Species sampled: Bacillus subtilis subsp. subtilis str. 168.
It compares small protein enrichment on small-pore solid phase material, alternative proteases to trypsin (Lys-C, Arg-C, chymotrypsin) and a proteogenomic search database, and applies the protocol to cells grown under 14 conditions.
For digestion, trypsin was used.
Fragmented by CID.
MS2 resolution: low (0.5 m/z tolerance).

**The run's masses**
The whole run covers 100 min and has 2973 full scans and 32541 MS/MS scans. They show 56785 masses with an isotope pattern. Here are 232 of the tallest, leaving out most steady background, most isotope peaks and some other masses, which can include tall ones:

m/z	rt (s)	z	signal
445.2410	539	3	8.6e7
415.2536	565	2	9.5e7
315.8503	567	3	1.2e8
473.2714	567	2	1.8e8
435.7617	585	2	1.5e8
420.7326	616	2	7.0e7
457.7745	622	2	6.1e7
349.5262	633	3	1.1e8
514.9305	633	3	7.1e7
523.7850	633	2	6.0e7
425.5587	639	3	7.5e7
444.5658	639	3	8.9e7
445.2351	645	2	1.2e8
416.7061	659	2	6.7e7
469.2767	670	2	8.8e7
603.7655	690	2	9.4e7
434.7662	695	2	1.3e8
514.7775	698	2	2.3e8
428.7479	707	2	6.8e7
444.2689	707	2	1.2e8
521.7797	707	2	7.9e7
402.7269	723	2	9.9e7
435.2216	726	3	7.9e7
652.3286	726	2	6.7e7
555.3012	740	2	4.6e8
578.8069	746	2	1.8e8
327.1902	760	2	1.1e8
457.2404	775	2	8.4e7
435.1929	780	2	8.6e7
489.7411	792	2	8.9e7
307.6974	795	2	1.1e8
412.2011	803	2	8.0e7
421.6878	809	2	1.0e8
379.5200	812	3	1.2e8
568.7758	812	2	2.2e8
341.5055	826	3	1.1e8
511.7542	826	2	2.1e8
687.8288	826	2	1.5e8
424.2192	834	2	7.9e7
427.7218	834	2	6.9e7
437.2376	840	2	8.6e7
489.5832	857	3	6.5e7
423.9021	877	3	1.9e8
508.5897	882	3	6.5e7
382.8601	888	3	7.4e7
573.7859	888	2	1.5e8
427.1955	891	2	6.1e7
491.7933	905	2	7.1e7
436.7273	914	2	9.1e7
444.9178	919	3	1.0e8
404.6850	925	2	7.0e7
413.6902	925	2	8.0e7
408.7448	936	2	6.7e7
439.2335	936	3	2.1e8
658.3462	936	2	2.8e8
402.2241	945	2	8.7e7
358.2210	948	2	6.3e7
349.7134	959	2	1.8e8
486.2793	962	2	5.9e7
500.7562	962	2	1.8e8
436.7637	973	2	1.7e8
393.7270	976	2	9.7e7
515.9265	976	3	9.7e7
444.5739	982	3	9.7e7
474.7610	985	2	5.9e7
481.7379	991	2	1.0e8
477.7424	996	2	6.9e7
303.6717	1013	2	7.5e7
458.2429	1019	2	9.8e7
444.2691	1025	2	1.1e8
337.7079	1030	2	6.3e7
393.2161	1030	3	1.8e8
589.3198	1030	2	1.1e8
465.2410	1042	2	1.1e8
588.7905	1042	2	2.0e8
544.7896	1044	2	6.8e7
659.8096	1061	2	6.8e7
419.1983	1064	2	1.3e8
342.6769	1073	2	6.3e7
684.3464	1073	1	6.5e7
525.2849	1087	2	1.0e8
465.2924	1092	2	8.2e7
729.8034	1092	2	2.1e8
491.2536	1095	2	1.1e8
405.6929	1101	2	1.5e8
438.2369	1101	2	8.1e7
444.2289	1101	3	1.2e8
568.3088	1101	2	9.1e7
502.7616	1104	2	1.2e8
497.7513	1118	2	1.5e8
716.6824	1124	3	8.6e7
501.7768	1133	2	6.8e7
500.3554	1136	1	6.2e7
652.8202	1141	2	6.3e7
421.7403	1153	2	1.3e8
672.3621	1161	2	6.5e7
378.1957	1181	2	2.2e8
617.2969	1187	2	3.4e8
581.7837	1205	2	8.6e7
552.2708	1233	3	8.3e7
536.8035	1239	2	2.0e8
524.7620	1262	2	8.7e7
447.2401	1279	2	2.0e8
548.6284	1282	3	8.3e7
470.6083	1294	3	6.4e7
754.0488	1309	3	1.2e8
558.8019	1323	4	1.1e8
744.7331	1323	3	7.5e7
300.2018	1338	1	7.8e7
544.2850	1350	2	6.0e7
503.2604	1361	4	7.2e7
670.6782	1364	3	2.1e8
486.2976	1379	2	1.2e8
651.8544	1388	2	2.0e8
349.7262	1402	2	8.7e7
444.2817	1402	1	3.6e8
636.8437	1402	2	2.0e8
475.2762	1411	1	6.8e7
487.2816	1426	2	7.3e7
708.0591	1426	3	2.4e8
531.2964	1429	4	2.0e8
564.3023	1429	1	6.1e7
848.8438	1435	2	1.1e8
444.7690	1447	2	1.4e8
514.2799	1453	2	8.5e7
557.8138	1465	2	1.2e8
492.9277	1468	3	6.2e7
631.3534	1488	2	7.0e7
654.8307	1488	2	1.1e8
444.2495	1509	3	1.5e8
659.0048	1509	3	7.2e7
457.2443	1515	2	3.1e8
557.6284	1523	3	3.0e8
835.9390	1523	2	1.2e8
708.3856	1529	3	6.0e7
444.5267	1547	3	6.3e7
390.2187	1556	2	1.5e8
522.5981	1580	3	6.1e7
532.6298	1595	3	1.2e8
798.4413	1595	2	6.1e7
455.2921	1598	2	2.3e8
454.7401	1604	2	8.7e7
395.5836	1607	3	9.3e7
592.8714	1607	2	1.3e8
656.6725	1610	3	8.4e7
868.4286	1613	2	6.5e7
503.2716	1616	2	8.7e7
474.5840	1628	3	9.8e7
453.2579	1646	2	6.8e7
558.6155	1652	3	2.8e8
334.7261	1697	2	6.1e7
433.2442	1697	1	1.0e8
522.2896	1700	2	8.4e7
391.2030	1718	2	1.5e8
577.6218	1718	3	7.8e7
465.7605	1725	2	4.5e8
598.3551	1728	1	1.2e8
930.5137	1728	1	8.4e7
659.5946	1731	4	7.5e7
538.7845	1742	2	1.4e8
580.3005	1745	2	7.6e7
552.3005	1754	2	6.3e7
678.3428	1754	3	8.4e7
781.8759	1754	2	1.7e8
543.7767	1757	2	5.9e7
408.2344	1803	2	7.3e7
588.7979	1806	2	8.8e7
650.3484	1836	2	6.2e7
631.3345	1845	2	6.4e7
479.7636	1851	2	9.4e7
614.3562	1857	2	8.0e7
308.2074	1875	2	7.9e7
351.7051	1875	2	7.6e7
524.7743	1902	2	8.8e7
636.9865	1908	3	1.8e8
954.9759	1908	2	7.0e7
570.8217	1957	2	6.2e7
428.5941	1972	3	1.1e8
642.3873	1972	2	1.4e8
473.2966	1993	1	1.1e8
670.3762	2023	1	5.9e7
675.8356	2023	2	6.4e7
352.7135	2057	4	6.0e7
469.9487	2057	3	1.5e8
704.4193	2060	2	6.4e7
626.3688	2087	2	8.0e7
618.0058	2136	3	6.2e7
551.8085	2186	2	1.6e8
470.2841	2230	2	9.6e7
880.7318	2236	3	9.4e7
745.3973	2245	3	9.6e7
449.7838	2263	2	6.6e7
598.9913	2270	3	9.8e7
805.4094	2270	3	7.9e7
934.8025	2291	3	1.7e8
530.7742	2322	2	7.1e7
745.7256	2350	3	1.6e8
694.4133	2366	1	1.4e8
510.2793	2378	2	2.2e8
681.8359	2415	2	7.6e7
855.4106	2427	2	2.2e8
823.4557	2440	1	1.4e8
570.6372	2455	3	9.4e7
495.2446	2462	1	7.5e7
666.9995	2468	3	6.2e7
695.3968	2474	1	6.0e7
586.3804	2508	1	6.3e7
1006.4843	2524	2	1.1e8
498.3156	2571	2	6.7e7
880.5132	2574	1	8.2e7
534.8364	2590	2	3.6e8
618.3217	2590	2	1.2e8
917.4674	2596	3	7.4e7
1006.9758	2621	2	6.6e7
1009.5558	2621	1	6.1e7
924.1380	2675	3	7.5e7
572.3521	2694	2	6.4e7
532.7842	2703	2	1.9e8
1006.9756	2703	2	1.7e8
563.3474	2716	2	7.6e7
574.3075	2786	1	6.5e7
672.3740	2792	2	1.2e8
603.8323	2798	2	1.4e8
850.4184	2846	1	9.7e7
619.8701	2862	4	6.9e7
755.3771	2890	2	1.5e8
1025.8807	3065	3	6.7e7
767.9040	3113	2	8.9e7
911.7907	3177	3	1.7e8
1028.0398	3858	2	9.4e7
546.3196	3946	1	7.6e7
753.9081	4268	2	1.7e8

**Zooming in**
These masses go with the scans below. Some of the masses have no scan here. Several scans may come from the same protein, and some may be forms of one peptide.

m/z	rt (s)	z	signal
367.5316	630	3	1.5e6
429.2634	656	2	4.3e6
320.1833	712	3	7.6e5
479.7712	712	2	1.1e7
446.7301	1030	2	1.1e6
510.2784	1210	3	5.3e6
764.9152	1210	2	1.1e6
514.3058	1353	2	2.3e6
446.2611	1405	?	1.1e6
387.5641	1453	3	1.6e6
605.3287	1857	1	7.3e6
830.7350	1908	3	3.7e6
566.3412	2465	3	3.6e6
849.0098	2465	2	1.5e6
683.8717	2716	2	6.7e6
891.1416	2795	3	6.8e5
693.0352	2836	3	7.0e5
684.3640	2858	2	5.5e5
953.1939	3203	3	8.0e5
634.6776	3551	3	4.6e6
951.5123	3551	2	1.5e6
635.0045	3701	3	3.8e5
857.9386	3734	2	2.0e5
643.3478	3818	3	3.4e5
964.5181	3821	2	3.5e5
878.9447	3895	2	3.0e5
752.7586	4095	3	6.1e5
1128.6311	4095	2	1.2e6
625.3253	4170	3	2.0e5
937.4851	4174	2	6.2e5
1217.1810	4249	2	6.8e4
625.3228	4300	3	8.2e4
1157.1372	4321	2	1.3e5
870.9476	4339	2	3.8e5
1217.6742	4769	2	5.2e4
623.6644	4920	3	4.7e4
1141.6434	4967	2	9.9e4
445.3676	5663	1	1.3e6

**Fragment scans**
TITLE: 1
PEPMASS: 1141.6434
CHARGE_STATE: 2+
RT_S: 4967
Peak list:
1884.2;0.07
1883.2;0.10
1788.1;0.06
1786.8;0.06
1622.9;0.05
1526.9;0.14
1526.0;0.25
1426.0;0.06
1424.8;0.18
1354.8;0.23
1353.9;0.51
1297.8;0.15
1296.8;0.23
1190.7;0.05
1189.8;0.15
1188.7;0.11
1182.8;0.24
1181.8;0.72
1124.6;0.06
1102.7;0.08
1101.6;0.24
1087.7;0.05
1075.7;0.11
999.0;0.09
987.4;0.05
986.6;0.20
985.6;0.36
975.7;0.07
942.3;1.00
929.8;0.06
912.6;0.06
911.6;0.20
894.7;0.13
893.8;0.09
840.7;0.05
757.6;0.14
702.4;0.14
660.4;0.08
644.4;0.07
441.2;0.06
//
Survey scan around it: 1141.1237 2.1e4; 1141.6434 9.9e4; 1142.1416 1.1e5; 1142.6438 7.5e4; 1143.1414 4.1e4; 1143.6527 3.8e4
Fragment matches:
- 644.4: b5
- 660.4: y6
- 757.6: b6
- 840.7: b7-H2O
- 893.8: y17 2+
- 911.6: b8-H2O
- 929.8: b8
- 942.3: y18 2+
- 985.6: y9
- 986.6: b9
- 987.4: b9 isotope
- 999.0: y19 2+
- 1101.6: b10
- 1102.7: b10 isotope
- 1181.8: y11
- 1182.8: y11 isotope
- 1296.8: y12
- 1297.8: b12
- 1353.9: y13
- 1354.8: y13 isotope
- 1424.8: y14
- 1426.0: y14 isotope
- 1526.0: y15
- 1526.9: y15 isotope
- 1622.9: b15
- 1883.2: y18
- 1884.2: y18 isotope
First choice: (+26.02)-LFIPFITAGDPVPEVSIELAK (confidence 0.85)
From: Tryptophan synthase alpha chain (trpA, P07601)

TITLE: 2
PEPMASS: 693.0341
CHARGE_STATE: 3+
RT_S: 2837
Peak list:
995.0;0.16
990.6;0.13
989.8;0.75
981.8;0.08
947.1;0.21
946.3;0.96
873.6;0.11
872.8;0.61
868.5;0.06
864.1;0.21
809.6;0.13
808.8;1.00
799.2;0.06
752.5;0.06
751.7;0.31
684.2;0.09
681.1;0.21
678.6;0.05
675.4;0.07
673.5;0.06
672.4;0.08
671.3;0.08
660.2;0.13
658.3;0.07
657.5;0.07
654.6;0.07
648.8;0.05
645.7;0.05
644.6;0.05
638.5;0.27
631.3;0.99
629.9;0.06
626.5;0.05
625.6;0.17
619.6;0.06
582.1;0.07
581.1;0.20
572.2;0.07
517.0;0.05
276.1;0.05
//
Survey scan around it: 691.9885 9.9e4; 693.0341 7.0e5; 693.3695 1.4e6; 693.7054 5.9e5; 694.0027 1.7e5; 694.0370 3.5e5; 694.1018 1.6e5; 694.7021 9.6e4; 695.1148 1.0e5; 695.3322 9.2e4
Fragment matches:
- 517.0: y9 2+
- 581.1: y10 2+
- 631.3: b11 2+ or y16 3+
- 638.5: y11 2+
- 660.2: y17 3+
- 671.3: b6-H2O
- 751.7: y13 2+
- 808.8: y14 2+
- 872.8: y15 2+
- 946.3: y16 2+
- 989.8: y17 2+
First choice: VSFQNLLDQESSRLEAIK (confidence 0.99)
From: Flagellar basal body rod protein FlgB (flgB, P24500)

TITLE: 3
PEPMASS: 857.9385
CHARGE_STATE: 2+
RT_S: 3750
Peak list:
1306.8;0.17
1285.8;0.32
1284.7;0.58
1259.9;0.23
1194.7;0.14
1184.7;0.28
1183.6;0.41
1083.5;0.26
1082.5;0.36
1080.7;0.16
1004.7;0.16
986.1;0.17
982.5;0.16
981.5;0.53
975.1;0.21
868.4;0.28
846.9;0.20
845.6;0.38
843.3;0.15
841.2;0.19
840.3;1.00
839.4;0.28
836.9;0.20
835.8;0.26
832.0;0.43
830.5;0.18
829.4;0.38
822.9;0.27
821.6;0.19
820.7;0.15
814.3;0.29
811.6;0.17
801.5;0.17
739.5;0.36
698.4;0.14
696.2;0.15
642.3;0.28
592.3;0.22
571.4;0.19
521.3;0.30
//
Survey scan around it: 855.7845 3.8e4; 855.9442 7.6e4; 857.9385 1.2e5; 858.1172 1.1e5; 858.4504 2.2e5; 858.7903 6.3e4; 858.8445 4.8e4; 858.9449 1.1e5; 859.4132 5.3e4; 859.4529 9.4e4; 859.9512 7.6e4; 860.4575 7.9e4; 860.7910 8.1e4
Fragment matches:
- 521.3: y4
- 592.3: y5
- 739.5: y6
- 801.5: y14 2+
- 868.4: y7
- 981.5: y8
- 982.5: y8 isotope
- 1082.5: y9
- 1083.5: y9 isotope
- 1183.6: y10
- 1184.7: y10 isotope
- 1194.7: b11
- 1284.7: y11
- 1285.8: y11 isotope
First choice: LGFITTTLEFAMQDK (confidence 0.99)
From: UTP--glucose-1-phosphate uridylyltransferase (gtaB, Q05852)

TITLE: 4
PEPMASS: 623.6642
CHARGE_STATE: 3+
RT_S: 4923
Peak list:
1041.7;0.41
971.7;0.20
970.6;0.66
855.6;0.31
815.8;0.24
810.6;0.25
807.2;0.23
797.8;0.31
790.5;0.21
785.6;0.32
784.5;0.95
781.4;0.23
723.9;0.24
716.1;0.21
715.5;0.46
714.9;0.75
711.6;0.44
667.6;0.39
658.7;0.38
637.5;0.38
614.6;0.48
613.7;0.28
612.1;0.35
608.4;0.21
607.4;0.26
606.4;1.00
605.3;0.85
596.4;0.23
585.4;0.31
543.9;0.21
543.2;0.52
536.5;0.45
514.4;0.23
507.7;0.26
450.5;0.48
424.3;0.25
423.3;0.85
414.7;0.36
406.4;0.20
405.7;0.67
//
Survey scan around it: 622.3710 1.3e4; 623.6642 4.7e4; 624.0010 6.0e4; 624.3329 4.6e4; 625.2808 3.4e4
Fragment matches:
- 414.7: b9 2+
- 423.3: y3
- 424.3: y3 isotope
- 450.5: b10 2+
- 507.7: b11 2+
- 514.4: b5
- 536.5: y4
- 543.2: b12 2+
- 585.4: b6
- 614.6: y11 2+
- 637.5: y5
- 658.7: b14-H2O 2+
- 667.6: b14 2+
- 723.9: b15 2+
- 784.5: y6
- 785.6: y6 isotope
- 797.8: b16 2+
- 807.2: y16-H2O 2+
- 810.6: b9-H2O
- 855.6: y7
- 970.6: y8
- 971.7: y8 isotope
- 1041.7: y9
First choice: (+26.02)-VLAGFAGSVADAFTLFEK (confidence 0.65)
From: ATP-dependent protease subunit ClpQ (clpQ, P39070), if the peptide is right

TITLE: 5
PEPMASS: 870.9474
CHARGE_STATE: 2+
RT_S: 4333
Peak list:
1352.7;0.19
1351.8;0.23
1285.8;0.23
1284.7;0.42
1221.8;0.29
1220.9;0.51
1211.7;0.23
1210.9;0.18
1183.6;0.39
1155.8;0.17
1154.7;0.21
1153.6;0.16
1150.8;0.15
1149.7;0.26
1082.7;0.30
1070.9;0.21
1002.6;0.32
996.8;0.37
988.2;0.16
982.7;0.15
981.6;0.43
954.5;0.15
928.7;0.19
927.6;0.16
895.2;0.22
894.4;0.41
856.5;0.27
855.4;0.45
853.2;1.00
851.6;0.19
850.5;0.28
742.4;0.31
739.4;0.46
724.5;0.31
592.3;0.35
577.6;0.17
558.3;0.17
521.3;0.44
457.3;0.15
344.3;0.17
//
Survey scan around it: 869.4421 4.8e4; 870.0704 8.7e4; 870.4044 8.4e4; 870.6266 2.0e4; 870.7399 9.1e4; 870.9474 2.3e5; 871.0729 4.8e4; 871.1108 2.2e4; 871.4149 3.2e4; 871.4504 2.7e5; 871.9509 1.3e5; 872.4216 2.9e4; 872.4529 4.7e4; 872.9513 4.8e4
Against scan 3, the neutral mass is about 26.02 Da heavier. The peaks in common include scan 3's y4, y5, y6, y8, y9, y10 and y11.
Fragment matches:
- 344.3: b3
- 457.3: b4
- 521.3: y4
- 558.3: b5
- 592.3: y5
- 739.4: y6
- 742.4: b7-H2O
- 850.5: y7-H2O
- 851.6: y7-H2O isotope
- 981.6: y8
- 982.7: y8 isotope
- 1002.6: b9
- 1082.7: y9
- 1149.7: b10
- 1150.8: b10 isotope
- 1183.6: y10
- 1284.7: y11
- 1285.8: y11 isotope
- 1351.8: b12
- 1352.7: b12 isotope
First choice: (+26.02)-LGFITTTLEFAMQDK (confidence 0.85)
From: UTP--glucose-1-phosphate uridylyltransferase (gtaB, Q05852)

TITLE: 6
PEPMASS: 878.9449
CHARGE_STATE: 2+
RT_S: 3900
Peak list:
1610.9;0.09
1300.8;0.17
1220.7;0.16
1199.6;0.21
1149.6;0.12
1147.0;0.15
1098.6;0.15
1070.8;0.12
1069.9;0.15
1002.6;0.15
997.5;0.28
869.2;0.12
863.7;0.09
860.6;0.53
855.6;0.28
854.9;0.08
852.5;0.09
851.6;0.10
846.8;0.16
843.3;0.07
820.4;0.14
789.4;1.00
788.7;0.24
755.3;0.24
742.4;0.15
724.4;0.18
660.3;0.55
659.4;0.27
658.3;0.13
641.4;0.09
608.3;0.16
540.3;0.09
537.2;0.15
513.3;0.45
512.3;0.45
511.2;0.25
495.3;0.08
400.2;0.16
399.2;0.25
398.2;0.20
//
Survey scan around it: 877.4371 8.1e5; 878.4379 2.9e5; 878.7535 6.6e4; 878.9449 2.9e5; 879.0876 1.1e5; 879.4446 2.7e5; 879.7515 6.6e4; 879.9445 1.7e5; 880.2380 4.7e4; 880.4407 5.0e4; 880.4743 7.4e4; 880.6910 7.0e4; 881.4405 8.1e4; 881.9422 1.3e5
Compared with scan 5, the neutral mass is about 15.99 Da heavier. Shared peaks include that scan's b9 and b10. Shifted by that mass: that scan's y4 to 537.2, y5 to 608.3, y6 to 755.3, y8 to 997.5, y9 to 1098.6.
Fragment matches:
- 537.2: y4
- 540.3: b5-H2O
- 608.3: y5
- 641.4: b6-H2O
- 659.4: b6
- 742.4: b7-H2O
- 755.3: y6
- 855.6: b8-H2O
- 997.5: y8
- 1002.6: b9
- 1098.6: y9
- 1149.6: b10
- 1199.6: y10
- 1220.7: b11
- 1300.8: y11
- 1610.9: b14
First choice: (+26.02)-LGFITTTLEFAM(+15.99)QDK (confidence 0.85)
From: UTP--glucose-1-phosphate uridylyltransferase (gtaB, Q05852)

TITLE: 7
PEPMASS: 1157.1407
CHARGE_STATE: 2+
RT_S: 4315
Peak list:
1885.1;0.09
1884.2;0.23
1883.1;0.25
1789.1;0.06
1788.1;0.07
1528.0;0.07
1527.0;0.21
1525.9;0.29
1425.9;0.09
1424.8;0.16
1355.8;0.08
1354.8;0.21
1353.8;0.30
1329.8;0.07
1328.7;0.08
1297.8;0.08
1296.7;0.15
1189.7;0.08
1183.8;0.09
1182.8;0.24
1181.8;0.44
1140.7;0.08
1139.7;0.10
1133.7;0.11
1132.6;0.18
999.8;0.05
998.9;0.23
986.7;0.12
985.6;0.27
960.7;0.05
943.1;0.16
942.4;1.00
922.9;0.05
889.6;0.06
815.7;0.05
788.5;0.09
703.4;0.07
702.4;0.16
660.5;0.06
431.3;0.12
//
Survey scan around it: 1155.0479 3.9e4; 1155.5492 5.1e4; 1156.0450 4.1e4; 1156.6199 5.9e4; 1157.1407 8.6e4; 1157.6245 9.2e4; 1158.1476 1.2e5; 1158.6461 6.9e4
Against scan 1, the neutral mass is about 30.99 Da heavier. Recurring here: that scan's y11, y12, y13, y14, y15, y18, y18 2+ and y19 2+. Shifted by that mass: that scan's b6 to 788.5, b8 to 960.7, b10 to 1132.6, b12 to 1328.7.
Fragment matches:
- 431.3: b3
- 660.5: y6
- 788.5: b6
- 889.6: b7
- 942.4: y18 2+
- 960.7: b8
- 985.6: y9
- 986.7: y9 isotope
- 998.9: y19 2+
- 1132.6: b10
- 1133.7: b10 isotope
- 1181.8: y11
- 1182.8: y11 isotope
- 1296.7: y12
- 1297.8: y12 isotope
- 1328.7: b12
- 1329.8: b12 isotope
- 1353.8: y13
- 1354.8: y13 isotope
- 1424.8: y14
- 1425.9: b13
- 1525.9: y15
- 1527.0: y15 isotope
- 1883.1: y18
- 1884.2: y18 isotope
First choice: (+57.02)-LFIPFITAGDPVPEVSIELAK (confidence 0.70)
From: Tryptophan synthase alpha chain (trpA, P07601), if the peptide is right

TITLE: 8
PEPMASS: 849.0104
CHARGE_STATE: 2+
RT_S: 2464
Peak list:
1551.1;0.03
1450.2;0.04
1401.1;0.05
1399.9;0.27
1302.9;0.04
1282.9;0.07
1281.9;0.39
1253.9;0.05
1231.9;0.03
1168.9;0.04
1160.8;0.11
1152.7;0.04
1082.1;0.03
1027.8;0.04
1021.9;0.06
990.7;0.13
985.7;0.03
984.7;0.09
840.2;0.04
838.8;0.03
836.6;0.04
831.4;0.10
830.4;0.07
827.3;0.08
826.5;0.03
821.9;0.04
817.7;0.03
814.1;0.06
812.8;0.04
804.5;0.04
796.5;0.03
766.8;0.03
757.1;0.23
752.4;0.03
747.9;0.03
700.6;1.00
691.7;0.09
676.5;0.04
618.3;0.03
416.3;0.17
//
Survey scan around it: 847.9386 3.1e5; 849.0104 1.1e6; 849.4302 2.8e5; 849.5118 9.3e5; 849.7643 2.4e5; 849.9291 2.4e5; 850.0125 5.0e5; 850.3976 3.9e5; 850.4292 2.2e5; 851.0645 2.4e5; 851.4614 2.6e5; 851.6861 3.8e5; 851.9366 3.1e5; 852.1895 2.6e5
Fragment matches:
- 416.3: y4
- 676.5: y6
- 691.7: y14-H2O 2+
- 700.6: y14 2+
- 757.1: y15 2+
- 840.2: p-H2O 2+
- 990.7: y9
- 1021.9: b11
- 1160.8: y11
- 1168.9: b12
- 1231.9: y12
- 1253.9: a13
- 1281.9: b13
- 1282.9: b13 isotope
- 1302.9: y13
- 1399.9: y14
- 1401.1: y14 isotope
- 1450.2: b15
- 1551.1: b16
First choice: AIIPAAGLGTRFLPATK (confidence 0.99)
From: UTP--glucose-1-phosphate uridylyltransferase (gtaB, Q05852)

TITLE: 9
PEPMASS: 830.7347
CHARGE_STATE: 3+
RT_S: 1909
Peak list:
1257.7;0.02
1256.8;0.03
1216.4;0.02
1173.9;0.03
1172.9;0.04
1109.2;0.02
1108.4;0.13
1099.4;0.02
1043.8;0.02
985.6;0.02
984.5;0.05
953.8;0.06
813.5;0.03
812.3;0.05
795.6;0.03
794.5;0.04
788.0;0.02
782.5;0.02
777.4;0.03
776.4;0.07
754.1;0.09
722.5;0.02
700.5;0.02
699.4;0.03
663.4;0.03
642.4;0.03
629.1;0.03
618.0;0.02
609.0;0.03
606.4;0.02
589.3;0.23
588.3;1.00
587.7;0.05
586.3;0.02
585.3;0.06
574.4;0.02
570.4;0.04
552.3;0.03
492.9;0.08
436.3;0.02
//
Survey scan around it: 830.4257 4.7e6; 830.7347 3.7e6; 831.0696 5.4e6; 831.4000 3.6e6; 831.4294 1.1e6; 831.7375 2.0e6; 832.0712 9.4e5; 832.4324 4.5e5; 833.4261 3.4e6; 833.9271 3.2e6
Fragment matches: nothing assigned
First choice: unidentified

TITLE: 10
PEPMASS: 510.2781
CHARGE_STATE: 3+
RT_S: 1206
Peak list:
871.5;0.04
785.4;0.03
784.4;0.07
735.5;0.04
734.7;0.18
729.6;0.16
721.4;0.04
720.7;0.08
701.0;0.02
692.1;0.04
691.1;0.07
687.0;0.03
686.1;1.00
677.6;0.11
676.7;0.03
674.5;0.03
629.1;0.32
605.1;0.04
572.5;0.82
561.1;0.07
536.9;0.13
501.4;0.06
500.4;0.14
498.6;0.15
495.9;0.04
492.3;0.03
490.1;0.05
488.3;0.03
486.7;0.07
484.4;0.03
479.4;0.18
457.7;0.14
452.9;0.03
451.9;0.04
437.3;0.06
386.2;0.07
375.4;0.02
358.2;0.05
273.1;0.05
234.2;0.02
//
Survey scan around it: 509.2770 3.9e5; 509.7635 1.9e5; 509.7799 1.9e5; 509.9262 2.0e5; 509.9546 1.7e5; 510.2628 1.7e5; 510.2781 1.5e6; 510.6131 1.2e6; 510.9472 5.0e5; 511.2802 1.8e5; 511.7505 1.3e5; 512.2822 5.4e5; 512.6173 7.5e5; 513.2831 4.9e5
Fragment matches:
- 386.2: b4
- 457.7: y11 3+ or b5
- 479.4: y7 2+
- 536.9: y8 2+
- 572.5: y9 2+ or b6
- 629.1: y10 2+
- 686.1: y11 2+
- 720.7: y12-H2O 2+
- 729.6: y12 2+
First choice: ASNLADIHYIRQK (confidence 0.99)
From: UTP--glucose-1-phosphate uridylyltransferase (gtaB, Q05852)

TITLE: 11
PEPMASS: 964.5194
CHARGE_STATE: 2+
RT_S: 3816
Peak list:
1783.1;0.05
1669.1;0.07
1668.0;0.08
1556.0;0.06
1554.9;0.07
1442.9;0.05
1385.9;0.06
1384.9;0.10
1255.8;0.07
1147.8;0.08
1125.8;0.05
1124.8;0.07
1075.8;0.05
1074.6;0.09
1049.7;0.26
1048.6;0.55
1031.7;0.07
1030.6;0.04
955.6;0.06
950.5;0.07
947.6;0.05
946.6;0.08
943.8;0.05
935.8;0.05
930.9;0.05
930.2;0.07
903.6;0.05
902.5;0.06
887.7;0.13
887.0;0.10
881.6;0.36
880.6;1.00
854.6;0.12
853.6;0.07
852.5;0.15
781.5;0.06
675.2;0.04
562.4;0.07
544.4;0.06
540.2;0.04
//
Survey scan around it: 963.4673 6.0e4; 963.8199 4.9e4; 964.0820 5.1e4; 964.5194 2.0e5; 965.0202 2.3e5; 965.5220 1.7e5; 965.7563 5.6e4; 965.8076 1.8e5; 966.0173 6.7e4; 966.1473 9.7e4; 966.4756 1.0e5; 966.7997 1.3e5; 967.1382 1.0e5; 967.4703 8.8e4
Fragment matches:
- 544.4: y5
- 781.5: b6
- 852.5: a7
- 880.6: b7
- 881.6: b7 isotope
- 887.0: y15 2+
- 955.6: p-H2O 2+
- 1030.6: y9-H2O
- 1031.7: y9-NH3
- 1048.6: y9
- 1049.7: y9 isotope
- 1124.8: b9
- 1125.8: b9 isotope
- 1147.8: y10
- 1255.8: b10
- 1384.9: b11
- 1385.9: b11 isotope
- 1554.9: b13
- 1556.0: b13 isotope
- 1668.0: b14
- 1669.1: b14 isotope
First choice: (+26.02)-ELRDQLVPFMEGLLNK (confidence 0.85)
From: UTP--glucose-1-phosphate uridylyltransferase (gtaB, Q05852)

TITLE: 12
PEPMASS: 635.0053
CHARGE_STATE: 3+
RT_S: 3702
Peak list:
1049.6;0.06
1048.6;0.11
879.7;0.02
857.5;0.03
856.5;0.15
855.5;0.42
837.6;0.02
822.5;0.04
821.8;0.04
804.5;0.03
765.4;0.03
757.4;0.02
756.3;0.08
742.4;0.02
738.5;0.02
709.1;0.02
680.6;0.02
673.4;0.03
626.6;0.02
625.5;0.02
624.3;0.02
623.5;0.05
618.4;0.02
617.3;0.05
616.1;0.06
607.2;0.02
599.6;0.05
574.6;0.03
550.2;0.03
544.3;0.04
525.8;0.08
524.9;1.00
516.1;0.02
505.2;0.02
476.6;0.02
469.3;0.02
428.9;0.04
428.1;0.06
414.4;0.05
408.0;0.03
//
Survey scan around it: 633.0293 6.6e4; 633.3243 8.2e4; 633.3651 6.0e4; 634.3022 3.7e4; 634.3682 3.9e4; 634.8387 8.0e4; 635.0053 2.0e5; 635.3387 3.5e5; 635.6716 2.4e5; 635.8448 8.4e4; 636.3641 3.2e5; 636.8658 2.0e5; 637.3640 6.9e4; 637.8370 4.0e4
Against scan 11, the neutral mass is about 25.03 Da lighter. Recurring here: that scan's y5 and y9. Shifted by that mass: that scan's b7 to 855.5.
Fragment matches:
- 524.9: y9 2+
- 544.3: y5
- 574.6: y10 2+
- 673.4: y6
- 709.1: b12 2+
- 765.4: b13 2+
- 804.5: y7
- 855.5: b7
- 856.5: b7 isotope
- 1048.6: y9
- 1049.6: y9 isotope
First choice: ELRDQ(+0.98)LVPFMEGLLNK (confidence 0.85); else ELR(+0.98)DQLVPFMEGLLNK (confidence 0.05)
Localization is not certain.
From: UTP--glucose-1-phosphate uridylyltransferase (gtaB, Q05852)

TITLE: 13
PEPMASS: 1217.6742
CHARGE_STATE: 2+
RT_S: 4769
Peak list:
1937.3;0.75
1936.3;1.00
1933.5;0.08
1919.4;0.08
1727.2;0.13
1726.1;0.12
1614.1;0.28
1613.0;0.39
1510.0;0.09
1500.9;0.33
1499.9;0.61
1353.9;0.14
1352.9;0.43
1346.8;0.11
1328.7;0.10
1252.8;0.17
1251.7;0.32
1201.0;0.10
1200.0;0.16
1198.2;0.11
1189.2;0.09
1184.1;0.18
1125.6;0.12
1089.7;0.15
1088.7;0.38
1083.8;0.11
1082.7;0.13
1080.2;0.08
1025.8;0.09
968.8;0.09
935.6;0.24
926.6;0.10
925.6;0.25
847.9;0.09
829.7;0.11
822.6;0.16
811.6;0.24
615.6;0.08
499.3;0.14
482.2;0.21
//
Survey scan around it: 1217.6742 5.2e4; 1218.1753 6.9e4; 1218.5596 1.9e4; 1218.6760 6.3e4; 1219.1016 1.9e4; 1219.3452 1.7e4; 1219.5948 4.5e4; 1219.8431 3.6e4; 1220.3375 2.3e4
Fragment matches:
- 499.3: b5
- 615.6: y5
- 811.6: y7
- 822.6: b8
- 925.6: y8
- 926.6: y8 isotope
- 935.6: b9
- 968.8: y16 2+
- 1082.7: b10
- 1083.8: b10 isotope
- 1088.7: y9
- 1089.7: y9 isotope
- 1251.7: y10
- 1252.8: y10 isotope
- 1328.7: b12-H2O
- 1346.8: b12
- 1352.9: y11
- 1353.9: y11 isotope
- 1499.9: y12
- 1500.9: y12 isotope
- 1510.0: b13
- 1613.0: y13
- 1614.1: y13 isotope
- 1726.1: y14
- 1727.2: y14 isotope
- 1936.3: y16
- 1937.3: y16 isotope
First choice: N(+0.98)GVNIPIILFTYYNPVLQLNK (confidence 0.65); else NGVN(+0.98)IPIILFTYYNPVLQLNK (confidence 0.15)
Localization is not certain.
From: Tryptophan synthase alpha chain (trpA, P07601), if the peptide is right

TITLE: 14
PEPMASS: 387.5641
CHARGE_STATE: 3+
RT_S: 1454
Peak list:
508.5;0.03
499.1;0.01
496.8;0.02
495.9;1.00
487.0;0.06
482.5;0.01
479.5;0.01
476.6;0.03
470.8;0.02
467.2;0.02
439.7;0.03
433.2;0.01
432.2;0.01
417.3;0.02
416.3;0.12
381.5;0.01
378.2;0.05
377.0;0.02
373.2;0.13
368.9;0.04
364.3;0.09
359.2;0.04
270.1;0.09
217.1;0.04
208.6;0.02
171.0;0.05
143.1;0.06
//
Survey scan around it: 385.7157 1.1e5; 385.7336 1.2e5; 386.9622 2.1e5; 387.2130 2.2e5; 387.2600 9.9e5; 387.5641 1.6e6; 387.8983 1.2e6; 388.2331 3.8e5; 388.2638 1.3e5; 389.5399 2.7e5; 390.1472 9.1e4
Fragment matches:
- 143.1: a2
- 171.0: b2
- 364.3: b7-H2O 2+
- 373.2: b7 2+
- 416.3: y4
- 417.3: y4 isotope
- 495.9: y9 2+
First choice: GLGTRFLPATK (confidence 0.75)
From: UTP--glucose-1-phosphate uridylyltransferase (gtaB, Q05852) (or a close relative), if the peptide is right

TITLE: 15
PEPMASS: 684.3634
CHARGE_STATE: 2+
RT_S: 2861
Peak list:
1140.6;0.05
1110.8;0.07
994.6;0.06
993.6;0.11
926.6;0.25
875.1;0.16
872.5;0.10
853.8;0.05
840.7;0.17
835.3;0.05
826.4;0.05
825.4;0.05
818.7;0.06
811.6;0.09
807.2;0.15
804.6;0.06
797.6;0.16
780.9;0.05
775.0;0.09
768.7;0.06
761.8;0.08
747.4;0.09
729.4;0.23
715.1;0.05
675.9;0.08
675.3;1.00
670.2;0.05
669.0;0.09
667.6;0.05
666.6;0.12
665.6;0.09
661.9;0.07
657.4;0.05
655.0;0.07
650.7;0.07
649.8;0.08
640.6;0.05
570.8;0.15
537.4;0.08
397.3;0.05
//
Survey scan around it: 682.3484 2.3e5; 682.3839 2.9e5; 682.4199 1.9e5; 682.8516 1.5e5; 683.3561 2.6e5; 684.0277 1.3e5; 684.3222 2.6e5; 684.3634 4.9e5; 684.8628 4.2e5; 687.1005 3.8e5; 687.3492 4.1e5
Fragment matches:
- 537.4: y4
- 675.3: p-H2O 2+
- 797.6: y6
- 926.6: y7
- 1110.8: y9
First choice: Q(+0.98)QAIEFINYLK (confidence 0.50); else QQ(+0.98)AIEFINYLK (confidence 0.45)
Localization is not certain.
From: HTH-type transcriptional regulator Xre (xre, P23789)

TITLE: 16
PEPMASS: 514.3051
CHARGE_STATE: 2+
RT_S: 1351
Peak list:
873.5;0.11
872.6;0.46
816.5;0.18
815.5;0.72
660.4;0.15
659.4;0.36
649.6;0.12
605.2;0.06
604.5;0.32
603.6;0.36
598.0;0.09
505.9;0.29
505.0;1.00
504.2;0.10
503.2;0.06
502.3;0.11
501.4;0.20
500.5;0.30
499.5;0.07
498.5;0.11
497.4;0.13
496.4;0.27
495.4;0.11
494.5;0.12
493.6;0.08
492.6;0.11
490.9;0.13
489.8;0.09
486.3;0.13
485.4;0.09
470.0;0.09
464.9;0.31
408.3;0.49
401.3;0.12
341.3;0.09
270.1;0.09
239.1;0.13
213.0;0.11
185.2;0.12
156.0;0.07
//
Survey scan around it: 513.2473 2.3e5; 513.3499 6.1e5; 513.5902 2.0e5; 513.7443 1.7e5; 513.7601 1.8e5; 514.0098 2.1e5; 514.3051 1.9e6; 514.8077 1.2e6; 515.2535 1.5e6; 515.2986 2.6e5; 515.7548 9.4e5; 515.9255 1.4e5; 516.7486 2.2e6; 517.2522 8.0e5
Fragment matches:
- 156.0: y1
- 185.2: a2
- 213.0: b2
- 270.1: b3
- 408.3: y7 2+
- 464.9: y8 2+
- 505.0: p-H2O 2+
- 659.4: y5
- 660.4: y5 isotope
- 815.5: y7
- 816.5: y7 isotope
- 872.6: b8
- 873.5: b8 isotope
First choice: VIGVFRTVH (confidence 0.80)
From: LexA repressor (lexA, P31080), if the peptide is right

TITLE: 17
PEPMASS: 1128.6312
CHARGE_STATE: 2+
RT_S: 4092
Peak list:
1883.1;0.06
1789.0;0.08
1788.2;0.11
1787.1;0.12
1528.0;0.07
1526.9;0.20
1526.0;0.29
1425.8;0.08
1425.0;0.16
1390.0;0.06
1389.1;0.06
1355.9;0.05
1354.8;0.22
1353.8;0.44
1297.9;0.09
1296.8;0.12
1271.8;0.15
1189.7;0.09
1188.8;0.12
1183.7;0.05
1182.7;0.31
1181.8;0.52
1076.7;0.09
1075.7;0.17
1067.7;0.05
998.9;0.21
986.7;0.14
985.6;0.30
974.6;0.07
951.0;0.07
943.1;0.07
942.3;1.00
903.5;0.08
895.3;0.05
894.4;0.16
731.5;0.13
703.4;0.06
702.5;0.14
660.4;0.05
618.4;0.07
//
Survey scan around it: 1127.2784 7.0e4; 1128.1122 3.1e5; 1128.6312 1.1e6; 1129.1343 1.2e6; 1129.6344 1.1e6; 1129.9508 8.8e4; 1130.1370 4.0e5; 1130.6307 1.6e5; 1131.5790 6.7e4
Against scan 1, the neutral mass is about 26.02 Da lighter. Recurring here: scan 1's y11, y12, y13, y14, y15, y18, y18 2+ and y19 2+. Shifted by that mass: that scan's b5 to 618.4, b6 to 731.5, b8 to 903.5, b10 to 1075.7, b12 to 1271.8.
Fragment matches:
- 618.4: b5
- 660.4: y6
- 731.5: b6
- 903.5: b8
- 942.3: y18 2+
- 985.6: y9
- 986.7: y9 isotope
- 998.9: y19 2+
- 1067.7: y10-NH3
- 1075.7: b10
- 1076.7: b10 isotope
- 1181.8: y11
- 1182.7: y11 isotope
- 1271.8: b12
- 1296.8: y12
- 1297.9: y12 isotope
- 1353.8: y13
- 1354.8: y13 isotope
- 1425.0: y14
- 1425.8: y14 isotope
- 1526.0: y15
- 1526.9: y15 isotope
- 1883.1: y18
First choice: LFIPFITAGDPVPEVSIELAK (confidence 0.99)
From: Tryptophan synthase alpha chain (trpA, P07601)

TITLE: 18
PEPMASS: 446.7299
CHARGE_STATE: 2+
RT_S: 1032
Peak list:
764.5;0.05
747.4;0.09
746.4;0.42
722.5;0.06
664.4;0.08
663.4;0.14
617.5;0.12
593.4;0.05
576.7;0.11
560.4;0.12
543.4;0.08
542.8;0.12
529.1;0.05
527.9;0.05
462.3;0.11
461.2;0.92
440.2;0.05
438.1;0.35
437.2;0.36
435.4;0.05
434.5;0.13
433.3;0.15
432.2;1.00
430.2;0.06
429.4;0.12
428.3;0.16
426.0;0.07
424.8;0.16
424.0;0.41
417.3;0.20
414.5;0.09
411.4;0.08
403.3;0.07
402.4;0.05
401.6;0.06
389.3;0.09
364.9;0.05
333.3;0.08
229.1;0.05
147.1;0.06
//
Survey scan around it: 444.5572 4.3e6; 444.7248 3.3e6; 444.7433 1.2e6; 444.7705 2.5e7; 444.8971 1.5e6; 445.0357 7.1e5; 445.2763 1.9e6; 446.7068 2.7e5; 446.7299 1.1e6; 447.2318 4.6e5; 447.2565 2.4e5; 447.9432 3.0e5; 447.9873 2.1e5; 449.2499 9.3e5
Fragment matches:
- 147.1: y1
- 333.3: y3
- 432.2: y4
- 461.2: b3
- 462.3: b3 isotope
- 543.4: b4-NH3
- 560.4: b4
- 617.5: b5
- 746.4: b6
- 747.4: b6 isotope
First choice: (+26.02)-RYDVGEK (confidence 0.75)
From: UTP--glucose-1-phosphate uridylyltransferase (gtaB, Q05852), if the peptide is right

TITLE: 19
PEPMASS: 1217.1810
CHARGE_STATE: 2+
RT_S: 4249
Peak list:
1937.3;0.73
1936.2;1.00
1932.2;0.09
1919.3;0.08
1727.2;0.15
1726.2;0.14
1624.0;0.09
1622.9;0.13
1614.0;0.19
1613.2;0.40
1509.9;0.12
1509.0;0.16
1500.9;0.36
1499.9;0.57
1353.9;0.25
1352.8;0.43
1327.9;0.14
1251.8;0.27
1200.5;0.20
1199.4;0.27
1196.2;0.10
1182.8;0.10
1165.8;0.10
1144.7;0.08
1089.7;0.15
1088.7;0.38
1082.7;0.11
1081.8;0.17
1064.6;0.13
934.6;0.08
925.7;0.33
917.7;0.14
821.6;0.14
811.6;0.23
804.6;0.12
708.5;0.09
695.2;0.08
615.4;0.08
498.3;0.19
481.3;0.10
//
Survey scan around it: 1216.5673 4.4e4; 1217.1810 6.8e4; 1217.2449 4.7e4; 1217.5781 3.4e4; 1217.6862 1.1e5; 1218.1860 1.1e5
Fragment matches:
- 481.3: b5-NH3
- 498.3: b5
- 615.4: y5
- 708.5: b7
- 804.6: b8-NH3
- 811.6: y7
- 821.6: b8
- 917.7: b9-NH3
- 925.7: y8
- 934.6: b9
- 1081.8: b10
- 1082.7: b10 isotope
- 1088.7: y9
- 1089.7: y9 isotope
- 1165.8: b11-NH3
- 1182.8: b11
- 1251.8: y10
- 1327.9: b12-H2O
- 1352.8: y11
- 1353.9: y11 isotope
- 1499.9: y12
- 1500.9: y12 isotope
- 1509.0: b13
- 1509.9: b13 isotope
- 1613.2: y13
- 1614.0: y13 isotope
- 1622.9: b14
- 1624.0: b14 isotope
- 1726.2: y14
- 1727.2: y14 isotope
- 1919.3: y16-NH3
- 1932.2: b17
- 1936.2: y16
- 1937.3: y16 isotope
First choice: NGVNIPIILFTYYNPVLQLNK (confidence 0.99)
From: Tryptophan synthase alpha chain (trpA, P07601)

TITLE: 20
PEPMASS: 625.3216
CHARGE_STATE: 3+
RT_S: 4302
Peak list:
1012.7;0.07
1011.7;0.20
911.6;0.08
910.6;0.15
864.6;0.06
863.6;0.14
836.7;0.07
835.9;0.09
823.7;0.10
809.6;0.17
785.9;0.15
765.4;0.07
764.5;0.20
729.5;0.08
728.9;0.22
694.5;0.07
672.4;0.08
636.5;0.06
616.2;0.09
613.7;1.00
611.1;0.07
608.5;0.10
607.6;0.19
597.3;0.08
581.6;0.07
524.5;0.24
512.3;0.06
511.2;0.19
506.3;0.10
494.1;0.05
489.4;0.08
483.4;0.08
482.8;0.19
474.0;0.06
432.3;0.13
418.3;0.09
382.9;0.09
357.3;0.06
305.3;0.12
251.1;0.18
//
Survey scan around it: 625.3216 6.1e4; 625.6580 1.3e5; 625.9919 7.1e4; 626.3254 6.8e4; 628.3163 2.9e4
Fragment matches:
- 305.3: y3
- 382.9: b6 2+
- 418.3: y4
- 432.3: b7 2+
- 474.0: b8-H2O 2+
- 482.8: b8 2+
- 489.4: b4
- 506.3: y9 2+
- 524.5: b9-H2O 2+
- 611.1: y11-H2O 2+
- 636.5: b5
- 672.4: b11 2+
- 694.5: y6
- 728.9: b12 2+
- 764.5: b6
- 765.4: b6 isotope
- 785.9: b13 2+
- 809.6: y7
- 823.7: y14-H2O 2+
- 835.9: b14 2+
- 863.6: b7
- 910.6: y8
- 911.6: y8 isotope
- 1011.7: y9
- 1012.7: y9 isotope
First choice: (+26.02)-LADYFQVTTDYLLTGK (confidence 0.75)
From: HTH-type transcriptional regulator Xre (xre, P23789), if the peptide is right

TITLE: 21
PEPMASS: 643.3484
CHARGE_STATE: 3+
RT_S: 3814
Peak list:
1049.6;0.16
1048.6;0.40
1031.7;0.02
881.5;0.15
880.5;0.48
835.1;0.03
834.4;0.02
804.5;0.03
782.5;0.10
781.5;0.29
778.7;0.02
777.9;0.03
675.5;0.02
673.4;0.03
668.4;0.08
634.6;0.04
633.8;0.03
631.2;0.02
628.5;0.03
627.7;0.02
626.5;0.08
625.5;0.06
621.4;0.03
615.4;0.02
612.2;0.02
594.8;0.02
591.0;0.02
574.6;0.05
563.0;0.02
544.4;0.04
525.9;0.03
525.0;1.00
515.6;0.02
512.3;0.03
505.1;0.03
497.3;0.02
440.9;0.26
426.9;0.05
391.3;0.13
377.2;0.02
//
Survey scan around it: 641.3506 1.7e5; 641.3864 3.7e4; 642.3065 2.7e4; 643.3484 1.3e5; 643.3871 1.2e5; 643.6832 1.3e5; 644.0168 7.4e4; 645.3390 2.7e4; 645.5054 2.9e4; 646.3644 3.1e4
The same neutral mass as scan 11, at another charge and at about the same time. Recurring here: scan 11's b6, b7, y5 and y9.
Fragment matches:
- 391.3: b6 2+
- 440.9: b7 2+
- 525.0: y9 2+
- 544.4: y5
- 563.0: b9 2+
- 574.6: y10 2+
- 628.5: b10 2+
- 668.4: b5
- 673.4: y6
- 777.9: b13 2+
- 781.5: b6
- 782.5: b6 isotope
- 804.5: y7
- 880.5: b7
- 881.5: b7 isotope
- 1048.6: y9
- 1049.6: y9 isotope
First choice: (+26.02)-ELRDQLVPFMEGLLNK (confidence 0.75)
From: UTP--glucose-1-phosphate uridylyltransferase (gtaB, Q05852), if the peptide is right

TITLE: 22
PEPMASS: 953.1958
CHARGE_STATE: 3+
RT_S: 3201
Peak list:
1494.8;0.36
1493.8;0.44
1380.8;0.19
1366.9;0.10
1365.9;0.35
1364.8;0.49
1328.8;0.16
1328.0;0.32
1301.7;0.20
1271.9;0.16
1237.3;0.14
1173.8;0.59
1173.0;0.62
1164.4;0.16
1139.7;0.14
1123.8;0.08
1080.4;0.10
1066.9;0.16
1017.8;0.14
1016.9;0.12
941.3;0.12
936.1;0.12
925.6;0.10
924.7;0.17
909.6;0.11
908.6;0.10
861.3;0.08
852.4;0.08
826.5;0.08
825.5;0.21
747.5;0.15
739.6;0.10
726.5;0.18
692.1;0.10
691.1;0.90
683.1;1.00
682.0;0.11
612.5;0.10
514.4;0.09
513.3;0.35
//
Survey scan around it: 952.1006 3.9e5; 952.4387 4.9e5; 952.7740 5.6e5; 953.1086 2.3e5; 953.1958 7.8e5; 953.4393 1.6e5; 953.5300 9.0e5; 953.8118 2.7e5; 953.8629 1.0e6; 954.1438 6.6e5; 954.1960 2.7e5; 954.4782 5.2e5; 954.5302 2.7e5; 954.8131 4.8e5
Fragment matches:
- 513.3: y5
- 514.4: y5 isotope
- 612.5: y6
- 683.1: y13 2+
- 691.1: b12 2+
- 726.5: y7
- 739.6: y14 2+
- 747.5: b13 2+
- 825.5: y8
- 826.5: y8 isotope
- 908.6: b8
- 924.7: y9
- 925.6: y9 isotope
- 1066.9: b19 2+
- 1123.8: b20 2+
- 1139.7: y11
- 1164.4: b21-H2O 2+
- 1173.0: b21 2+
- 1328.0: b24 2+
- 1364.8: y13
- 1365.9: y13 isotope
- 1380.8: b12 or y25 2+
- 1493.8: b13
- 1494.8: b13 isotope
First choice: PRAIEILDEEVDIPQSQVVNVPVIGK (confidence 0.90)
From: LexA repressor (lexA, P31080)

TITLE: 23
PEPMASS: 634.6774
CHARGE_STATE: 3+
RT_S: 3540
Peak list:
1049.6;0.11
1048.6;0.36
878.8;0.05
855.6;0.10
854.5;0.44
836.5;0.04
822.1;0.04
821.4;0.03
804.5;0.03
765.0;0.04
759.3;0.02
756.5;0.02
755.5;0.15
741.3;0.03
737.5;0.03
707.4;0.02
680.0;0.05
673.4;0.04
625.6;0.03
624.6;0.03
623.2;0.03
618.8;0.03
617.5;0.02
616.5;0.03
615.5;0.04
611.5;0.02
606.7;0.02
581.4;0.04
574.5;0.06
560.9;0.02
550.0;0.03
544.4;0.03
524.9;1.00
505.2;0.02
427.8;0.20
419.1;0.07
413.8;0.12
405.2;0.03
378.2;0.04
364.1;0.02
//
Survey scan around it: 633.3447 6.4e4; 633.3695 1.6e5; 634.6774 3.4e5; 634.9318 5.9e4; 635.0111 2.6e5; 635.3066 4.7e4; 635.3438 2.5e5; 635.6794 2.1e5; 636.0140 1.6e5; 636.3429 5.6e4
Relative to scan 12, the neutral mass is about 0.98 Da lighter. Shared peaks include that scan's b13 2+, y5, y6, y7, y9, y9 2+ and y10 2+.
Fragment matches:
- 378.2: b6 2+
- 427.8: b7 2+
- 524.9: y9 2+
- 544.4: y5
- 550.0: b9 2+
- 574.5: y10 2+
- 615.5: b10 2+
- 673.4: y6
- 680.0: b11 2+
- 737.5: b6-H2O
- 755.5: b6
- 756.5: b6 isotope
- 765.0: b13 2+
- 804.5: y7
- 836.5: b7-H2O
- 854.5: b7
- 855.6: b7 isotope
- 1048.6: y9
- 1049.6: y9 isotope
First choice: ELRDQLVPFMEGLLNK (confidence 0.99)
From: UTP--glucose-1-phosphate uridylyltransferase (gtaB, Q05852)

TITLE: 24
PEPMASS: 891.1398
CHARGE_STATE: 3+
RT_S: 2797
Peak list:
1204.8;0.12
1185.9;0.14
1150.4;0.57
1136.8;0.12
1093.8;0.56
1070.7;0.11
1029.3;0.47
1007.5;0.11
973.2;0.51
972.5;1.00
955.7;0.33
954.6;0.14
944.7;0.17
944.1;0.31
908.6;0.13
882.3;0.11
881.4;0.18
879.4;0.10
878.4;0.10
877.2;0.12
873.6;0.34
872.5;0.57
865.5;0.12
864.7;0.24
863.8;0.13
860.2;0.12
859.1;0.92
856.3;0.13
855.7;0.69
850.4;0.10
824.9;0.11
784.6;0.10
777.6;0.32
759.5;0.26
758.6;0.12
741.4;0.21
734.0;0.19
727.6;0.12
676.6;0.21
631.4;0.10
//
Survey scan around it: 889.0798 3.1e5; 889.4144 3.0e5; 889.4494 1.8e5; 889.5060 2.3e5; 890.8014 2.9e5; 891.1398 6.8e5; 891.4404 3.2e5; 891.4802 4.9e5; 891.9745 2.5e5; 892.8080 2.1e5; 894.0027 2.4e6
Fragment matches:
- 676.6: y13 2+
- 734.0: y14 2+
- 777.6: y15 2+
- 784.6: b9 or y7-NH3
- 859.1: y16 2+
- 944.1: y18 2+
- 954.6: b11
- 955.7: y9
- 972.5: y19 2+
- 1029.3: y20 2+
- 1070.7: y10
- 1093.8: y21 2+
- 1150.4: y22 2+
- 1185.9: y23 2+
- 1204.8: b13
First choice: AGATALELGVAYSDPLADGPVIQRASK at M+1 (confidence 0.90)
From: Tryptophan synthase alpha chain (trpA, P07601)

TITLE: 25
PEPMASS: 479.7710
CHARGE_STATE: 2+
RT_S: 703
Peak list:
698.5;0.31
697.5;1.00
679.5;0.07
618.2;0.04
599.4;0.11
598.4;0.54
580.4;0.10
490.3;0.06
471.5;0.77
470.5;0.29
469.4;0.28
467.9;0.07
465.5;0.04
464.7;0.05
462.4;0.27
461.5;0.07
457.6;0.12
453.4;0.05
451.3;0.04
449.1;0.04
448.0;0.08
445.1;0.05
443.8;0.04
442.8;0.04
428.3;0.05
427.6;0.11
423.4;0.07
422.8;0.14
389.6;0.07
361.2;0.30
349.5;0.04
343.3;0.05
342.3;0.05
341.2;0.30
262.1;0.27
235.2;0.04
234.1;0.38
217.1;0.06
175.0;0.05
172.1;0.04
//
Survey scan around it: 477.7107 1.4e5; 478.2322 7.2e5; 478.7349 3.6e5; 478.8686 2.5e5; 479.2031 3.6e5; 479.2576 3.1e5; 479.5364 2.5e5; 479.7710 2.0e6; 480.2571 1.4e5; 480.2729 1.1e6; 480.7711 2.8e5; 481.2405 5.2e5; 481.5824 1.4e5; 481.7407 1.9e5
Fragment matches:
- 234.1: a2
- 262.1: b2
- 341.2: y3
- 343.3: b3-H2O
- 361.2: b3
- 422.8: y7 2+
- 451.3: y4-H2O
- 469.4: y4
- 490.3: b4
- 580.4: y5-H2O
- 598.4: y5
- 599.4: y5 isotope
- 618.2: b5
- 679.5: y6-H2O
- 697.5: y6
- 698.5: y6 isotope
First choice: NFVEKPPK (confidence 0.99)
From: UTP--glucose-1-phosphate uridylyltransferase (gtaB, Q05852)

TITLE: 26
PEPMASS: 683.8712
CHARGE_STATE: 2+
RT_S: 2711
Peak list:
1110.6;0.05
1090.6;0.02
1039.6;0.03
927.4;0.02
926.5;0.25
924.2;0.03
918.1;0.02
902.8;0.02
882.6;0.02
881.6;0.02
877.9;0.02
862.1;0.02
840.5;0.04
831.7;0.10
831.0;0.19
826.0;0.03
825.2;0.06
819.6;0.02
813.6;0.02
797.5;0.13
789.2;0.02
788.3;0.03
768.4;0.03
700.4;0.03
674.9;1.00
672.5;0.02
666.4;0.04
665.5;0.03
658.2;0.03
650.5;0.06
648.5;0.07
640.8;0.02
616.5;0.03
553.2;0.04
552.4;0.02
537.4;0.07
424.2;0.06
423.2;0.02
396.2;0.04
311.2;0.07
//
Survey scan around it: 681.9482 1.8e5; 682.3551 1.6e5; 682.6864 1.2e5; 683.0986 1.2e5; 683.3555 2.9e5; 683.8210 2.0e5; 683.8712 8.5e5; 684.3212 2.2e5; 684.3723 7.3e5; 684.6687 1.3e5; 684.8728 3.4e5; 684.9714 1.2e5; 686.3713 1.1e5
Fragment matches:
- 311.2: b3-NH3
- 424.2: b4-NH3
- 537.4: y4
- 553.2: b5-NH3
- 650.5: y5
- 674.9: p-H2O 2+
- 700.4: b6-NH3
- 797.5: y6
- 813.6: b7-NH3
- 926.5: y7
- 1039.6: y8
- 1110.6: y9
First choice: QQAIEFINYLK (confidence 0.99)
From: HTH-type transcriptional regulator Xre (xre, P23789)

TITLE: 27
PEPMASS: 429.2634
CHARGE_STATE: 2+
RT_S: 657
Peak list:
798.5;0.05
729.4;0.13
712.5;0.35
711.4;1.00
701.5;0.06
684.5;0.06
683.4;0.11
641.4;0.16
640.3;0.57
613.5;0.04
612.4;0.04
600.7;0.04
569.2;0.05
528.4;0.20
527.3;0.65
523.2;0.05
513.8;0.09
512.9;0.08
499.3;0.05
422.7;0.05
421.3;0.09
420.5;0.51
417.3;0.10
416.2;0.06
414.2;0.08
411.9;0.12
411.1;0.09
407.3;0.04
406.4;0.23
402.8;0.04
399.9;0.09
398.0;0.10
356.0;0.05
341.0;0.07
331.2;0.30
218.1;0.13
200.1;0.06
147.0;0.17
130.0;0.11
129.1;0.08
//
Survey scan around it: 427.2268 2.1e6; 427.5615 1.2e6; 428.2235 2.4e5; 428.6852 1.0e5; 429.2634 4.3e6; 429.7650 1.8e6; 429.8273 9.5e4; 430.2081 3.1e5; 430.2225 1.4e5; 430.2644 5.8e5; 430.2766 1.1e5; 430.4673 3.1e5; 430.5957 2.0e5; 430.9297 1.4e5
Fragment matches:
- 129.1: a1 or y1-H2O
- 130.0: y1-NH3
- 147.0: y1
- 218.1: y2
- 331.2: y3
- 420.5: p-H2O 2+
- 499.3: a5
- 527.3: b5
- 528.4: b5 isotope
- 640.3: b6
- 641.4: b6 isotope
- 683.4: a7 or y7-H2O
- 701.5: y7
- 711.4: b7
- 712.5: b7 isotope
First choice: RAAVELAK (confidence 0.98)
From: ATP-dependent protease subunit ClpQ (clpQ, P39070)

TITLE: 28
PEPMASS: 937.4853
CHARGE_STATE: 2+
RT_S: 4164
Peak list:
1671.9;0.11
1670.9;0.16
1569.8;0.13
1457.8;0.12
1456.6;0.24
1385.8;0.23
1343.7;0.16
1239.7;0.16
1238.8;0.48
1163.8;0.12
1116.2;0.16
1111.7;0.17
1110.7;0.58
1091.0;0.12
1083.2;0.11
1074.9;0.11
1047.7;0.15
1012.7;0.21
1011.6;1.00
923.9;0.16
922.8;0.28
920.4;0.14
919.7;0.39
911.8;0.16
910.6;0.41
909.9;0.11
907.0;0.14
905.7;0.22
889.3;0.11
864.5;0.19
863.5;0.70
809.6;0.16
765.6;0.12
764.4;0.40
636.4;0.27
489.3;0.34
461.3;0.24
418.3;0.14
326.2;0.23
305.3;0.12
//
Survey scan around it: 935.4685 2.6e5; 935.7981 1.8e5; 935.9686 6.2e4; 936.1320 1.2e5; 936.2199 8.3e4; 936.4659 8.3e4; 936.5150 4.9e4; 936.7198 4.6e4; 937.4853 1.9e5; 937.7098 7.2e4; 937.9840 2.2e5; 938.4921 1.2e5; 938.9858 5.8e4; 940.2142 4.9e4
Fragment matches:
- 305.3: y3
- 326.2: b3
- 418.3: y4
- 461.3: a4
- 489.3: b4
- 636.4: b5
- 764.4: b6
- 765.6: b6 isotope
- 809.6: y7
- 863.5: b7
- 864.5: b7 isotope
- 910.6: y8
- 911.8: y8 isotope
- 1011.6: y9
- 1012.7: y9 isotope
- 1110.7: y10
- 1111.7: y10 isotope
- 1238.8: y11
- 1239.7: y11 isotope
- 1343.7: b11
- 1385.8: y12
- 1456.6: b12
- 1457.8: b12 isotope
- 1569.8: b13
- 1670.9: b14
- 1671.9: b14 isotope
First choice: (+26.02)-LADYFQVTTDYLLTGK (confidence 0.85)
From: HTH-type transcriptional regulator Xre (xre, P23789)

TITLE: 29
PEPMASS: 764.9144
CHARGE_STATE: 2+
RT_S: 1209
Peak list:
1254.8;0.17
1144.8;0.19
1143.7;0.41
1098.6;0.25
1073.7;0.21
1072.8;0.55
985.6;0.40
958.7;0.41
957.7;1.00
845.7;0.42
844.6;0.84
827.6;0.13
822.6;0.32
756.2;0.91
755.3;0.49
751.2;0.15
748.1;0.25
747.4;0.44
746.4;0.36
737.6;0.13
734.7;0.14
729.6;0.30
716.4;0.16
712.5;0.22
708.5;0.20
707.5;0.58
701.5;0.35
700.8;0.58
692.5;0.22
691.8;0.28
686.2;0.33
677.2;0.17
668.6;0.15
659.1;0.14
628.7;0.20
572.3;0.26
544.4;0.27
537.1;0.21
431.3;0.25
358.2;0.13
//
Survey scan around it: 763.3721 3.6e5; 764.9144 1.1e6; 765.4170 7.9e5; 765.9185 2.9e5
The same neutral mass as scan 10, in a different charge state and at about the same time. Shared peaks include that scan's y8 2+, y11 2+ and y12 2+.
Fragment matches:
- 358.2: a4
- 431.3: y3
- 537.1: y8 2+
- 544.4: y4
- 572.3: b6
- 686.2: y11 2+
- 707.5: y5
- 708.5: y5 isotope
- 729.6: y12 2+
- 756.2: p-H2O 2+
- 822.6: b8
- 844.6: y6
- 845.7: y6 isotope
- 957.7: y7
- 958.7: y7 isotope
- 985.6: b9
- 1072.8: y8
- 1073.7: y8 isotope
- 1098.6: b10
- 1143.7: y9
- 1144.8: y9 isotope
- 1254.8: b11
First choice: ASNLADIHYIRQK (confidence 0.99)
From: UTP--glucose-1-phosphate uridylyltransferase (gtaB, Q05852)

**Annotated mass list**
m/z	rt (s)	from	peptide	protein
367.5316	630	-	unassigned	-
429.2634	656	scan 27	RAAVELAK	clpQ
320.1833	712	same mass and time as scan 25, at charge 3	NFVEKPPK	gtaB
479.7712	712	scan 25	NFVEKPPK	gtaB
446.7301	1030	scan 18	(+26.02)-RYDVGEK (uncertain)	gtaB, if the peptide is right
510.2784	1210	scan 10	ASNLADIHYIRQK	gtaB
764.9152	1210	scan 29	ASNLADIHYIRQK	gtaB
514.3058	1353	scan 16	VIGVFRTVH (uncertain)	lexA, if the peptide is right
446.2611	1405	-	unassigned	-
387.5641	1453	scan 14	GLGTRFLPATK (uncertain)	gtaB (or a close relative), if the peptide is right
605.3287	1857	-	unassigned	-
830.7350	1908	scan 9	unassigned	-
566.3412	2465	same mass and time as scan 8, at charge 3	AIIPAAGLGTRFLPATK	gtaB
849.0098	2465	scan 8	AIIPAAGLGTRFLPATK	gtaB
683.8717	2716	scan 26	QQAIEFINYLK	xre
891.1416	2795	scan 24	AGATALELGVAYSDPLADGPVIQRASK at M+1	trpA
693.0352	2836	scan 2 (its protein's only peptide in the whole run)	VSFQNLLDQESSRLEAIK	flgB (rests on one peptide)
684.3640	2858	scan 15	Q(+0.98)QAIEFINYLK (site uncertain)	xre
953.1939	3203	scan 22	PRAIEILDEEVDIPQSQVVNVPVIGK	lexA
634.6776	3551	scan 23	ELRDQLVPFMEGLLNK	gtaB
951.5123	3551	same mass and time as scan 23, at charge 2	ELRDQLVPFMEGLLNK	gtaB
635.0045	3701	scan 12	ELRDQ(+0.98)LVPFMEGLLNK (site uncertain)	gtaB
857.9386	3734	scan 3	LGFITTTLEFAMQDK	gtaB
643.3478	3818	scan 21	(+26.02)-ELRDQLVPFMEGLLNK (uncertain)	gtaB, if the peptide is right
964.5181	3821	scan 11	(+26.02)-ELRDQLVPFMEGLLNK	gtaB
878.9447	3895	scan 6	(+26.02)-LGFITTTLEFAM(+15.99)QDK	gtaB
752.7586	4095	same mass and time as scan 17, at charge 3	LFIPFITAGDPVPEVSIELAK	trpA
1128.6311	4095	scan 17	LFIPFITAGDPVPEVSIELAK	trpA
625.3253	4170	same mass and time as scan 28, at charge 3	(+26.02)-LADYFQVTTDYLLTGK	xre
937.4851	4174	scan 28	(+26.02)-LADYFQVTTDYLLTGK	xre
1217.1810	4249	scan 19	NGVNIPIILFTYYNPVLQLNK	trpA
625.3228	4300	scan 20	(+26.02)-LADYFQVTTDYLLTGK (uncertain)	xre, if the peptide is right
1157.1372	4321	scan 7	(+57.02)-LFIPFITAGDPVPEVSIELAK (uncertain)	trpA, if the peptide is right
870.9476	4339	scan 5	(+26.02)-LGFITTTLEFAMQDK	gtaB
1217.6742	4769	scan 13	N(+0.98)GVNIPIILFTYYNPVLQLNK (uncertain)	trpA, if the peptide is right
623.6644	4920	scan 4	(+26.02)-VLAGFAGSVADAFTLFEK (uncertain)	clpQ, if the peptide is right
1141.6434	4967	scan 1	(+26.02)-LFIPFITAGDPVPEVSIELAK	trpA
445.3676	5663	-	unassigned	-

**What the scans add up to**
- Scans 1, 17, 19 and 24: 3 peptides of Tryptophan synthase alpha chain (trpA, P07601). These scans cover residues 12-32, 37-63 and 85-105 of its 267 residues. Scans 7 and 13 may belong here too.
- Scans 3, 5, 6, 8, 10, 11, 12, 23, 25 and 29: 5 peptides of UTP--glucose-1-phosphate uridylyltransferase (gtaB, Q05852). These scans cover residues 7-23, 93-105, 187-194 and 259-289 of its 292 residues. Scans 14, 18 and 21 may belong here too.
- Scans 15, 26 and 28: 2 peptides of HTH-type transcriptional regulator Xre (xre, P23789). These scans cover residues 47-62 and 92-102 of its 113 residues. Scan 20 may belong here too.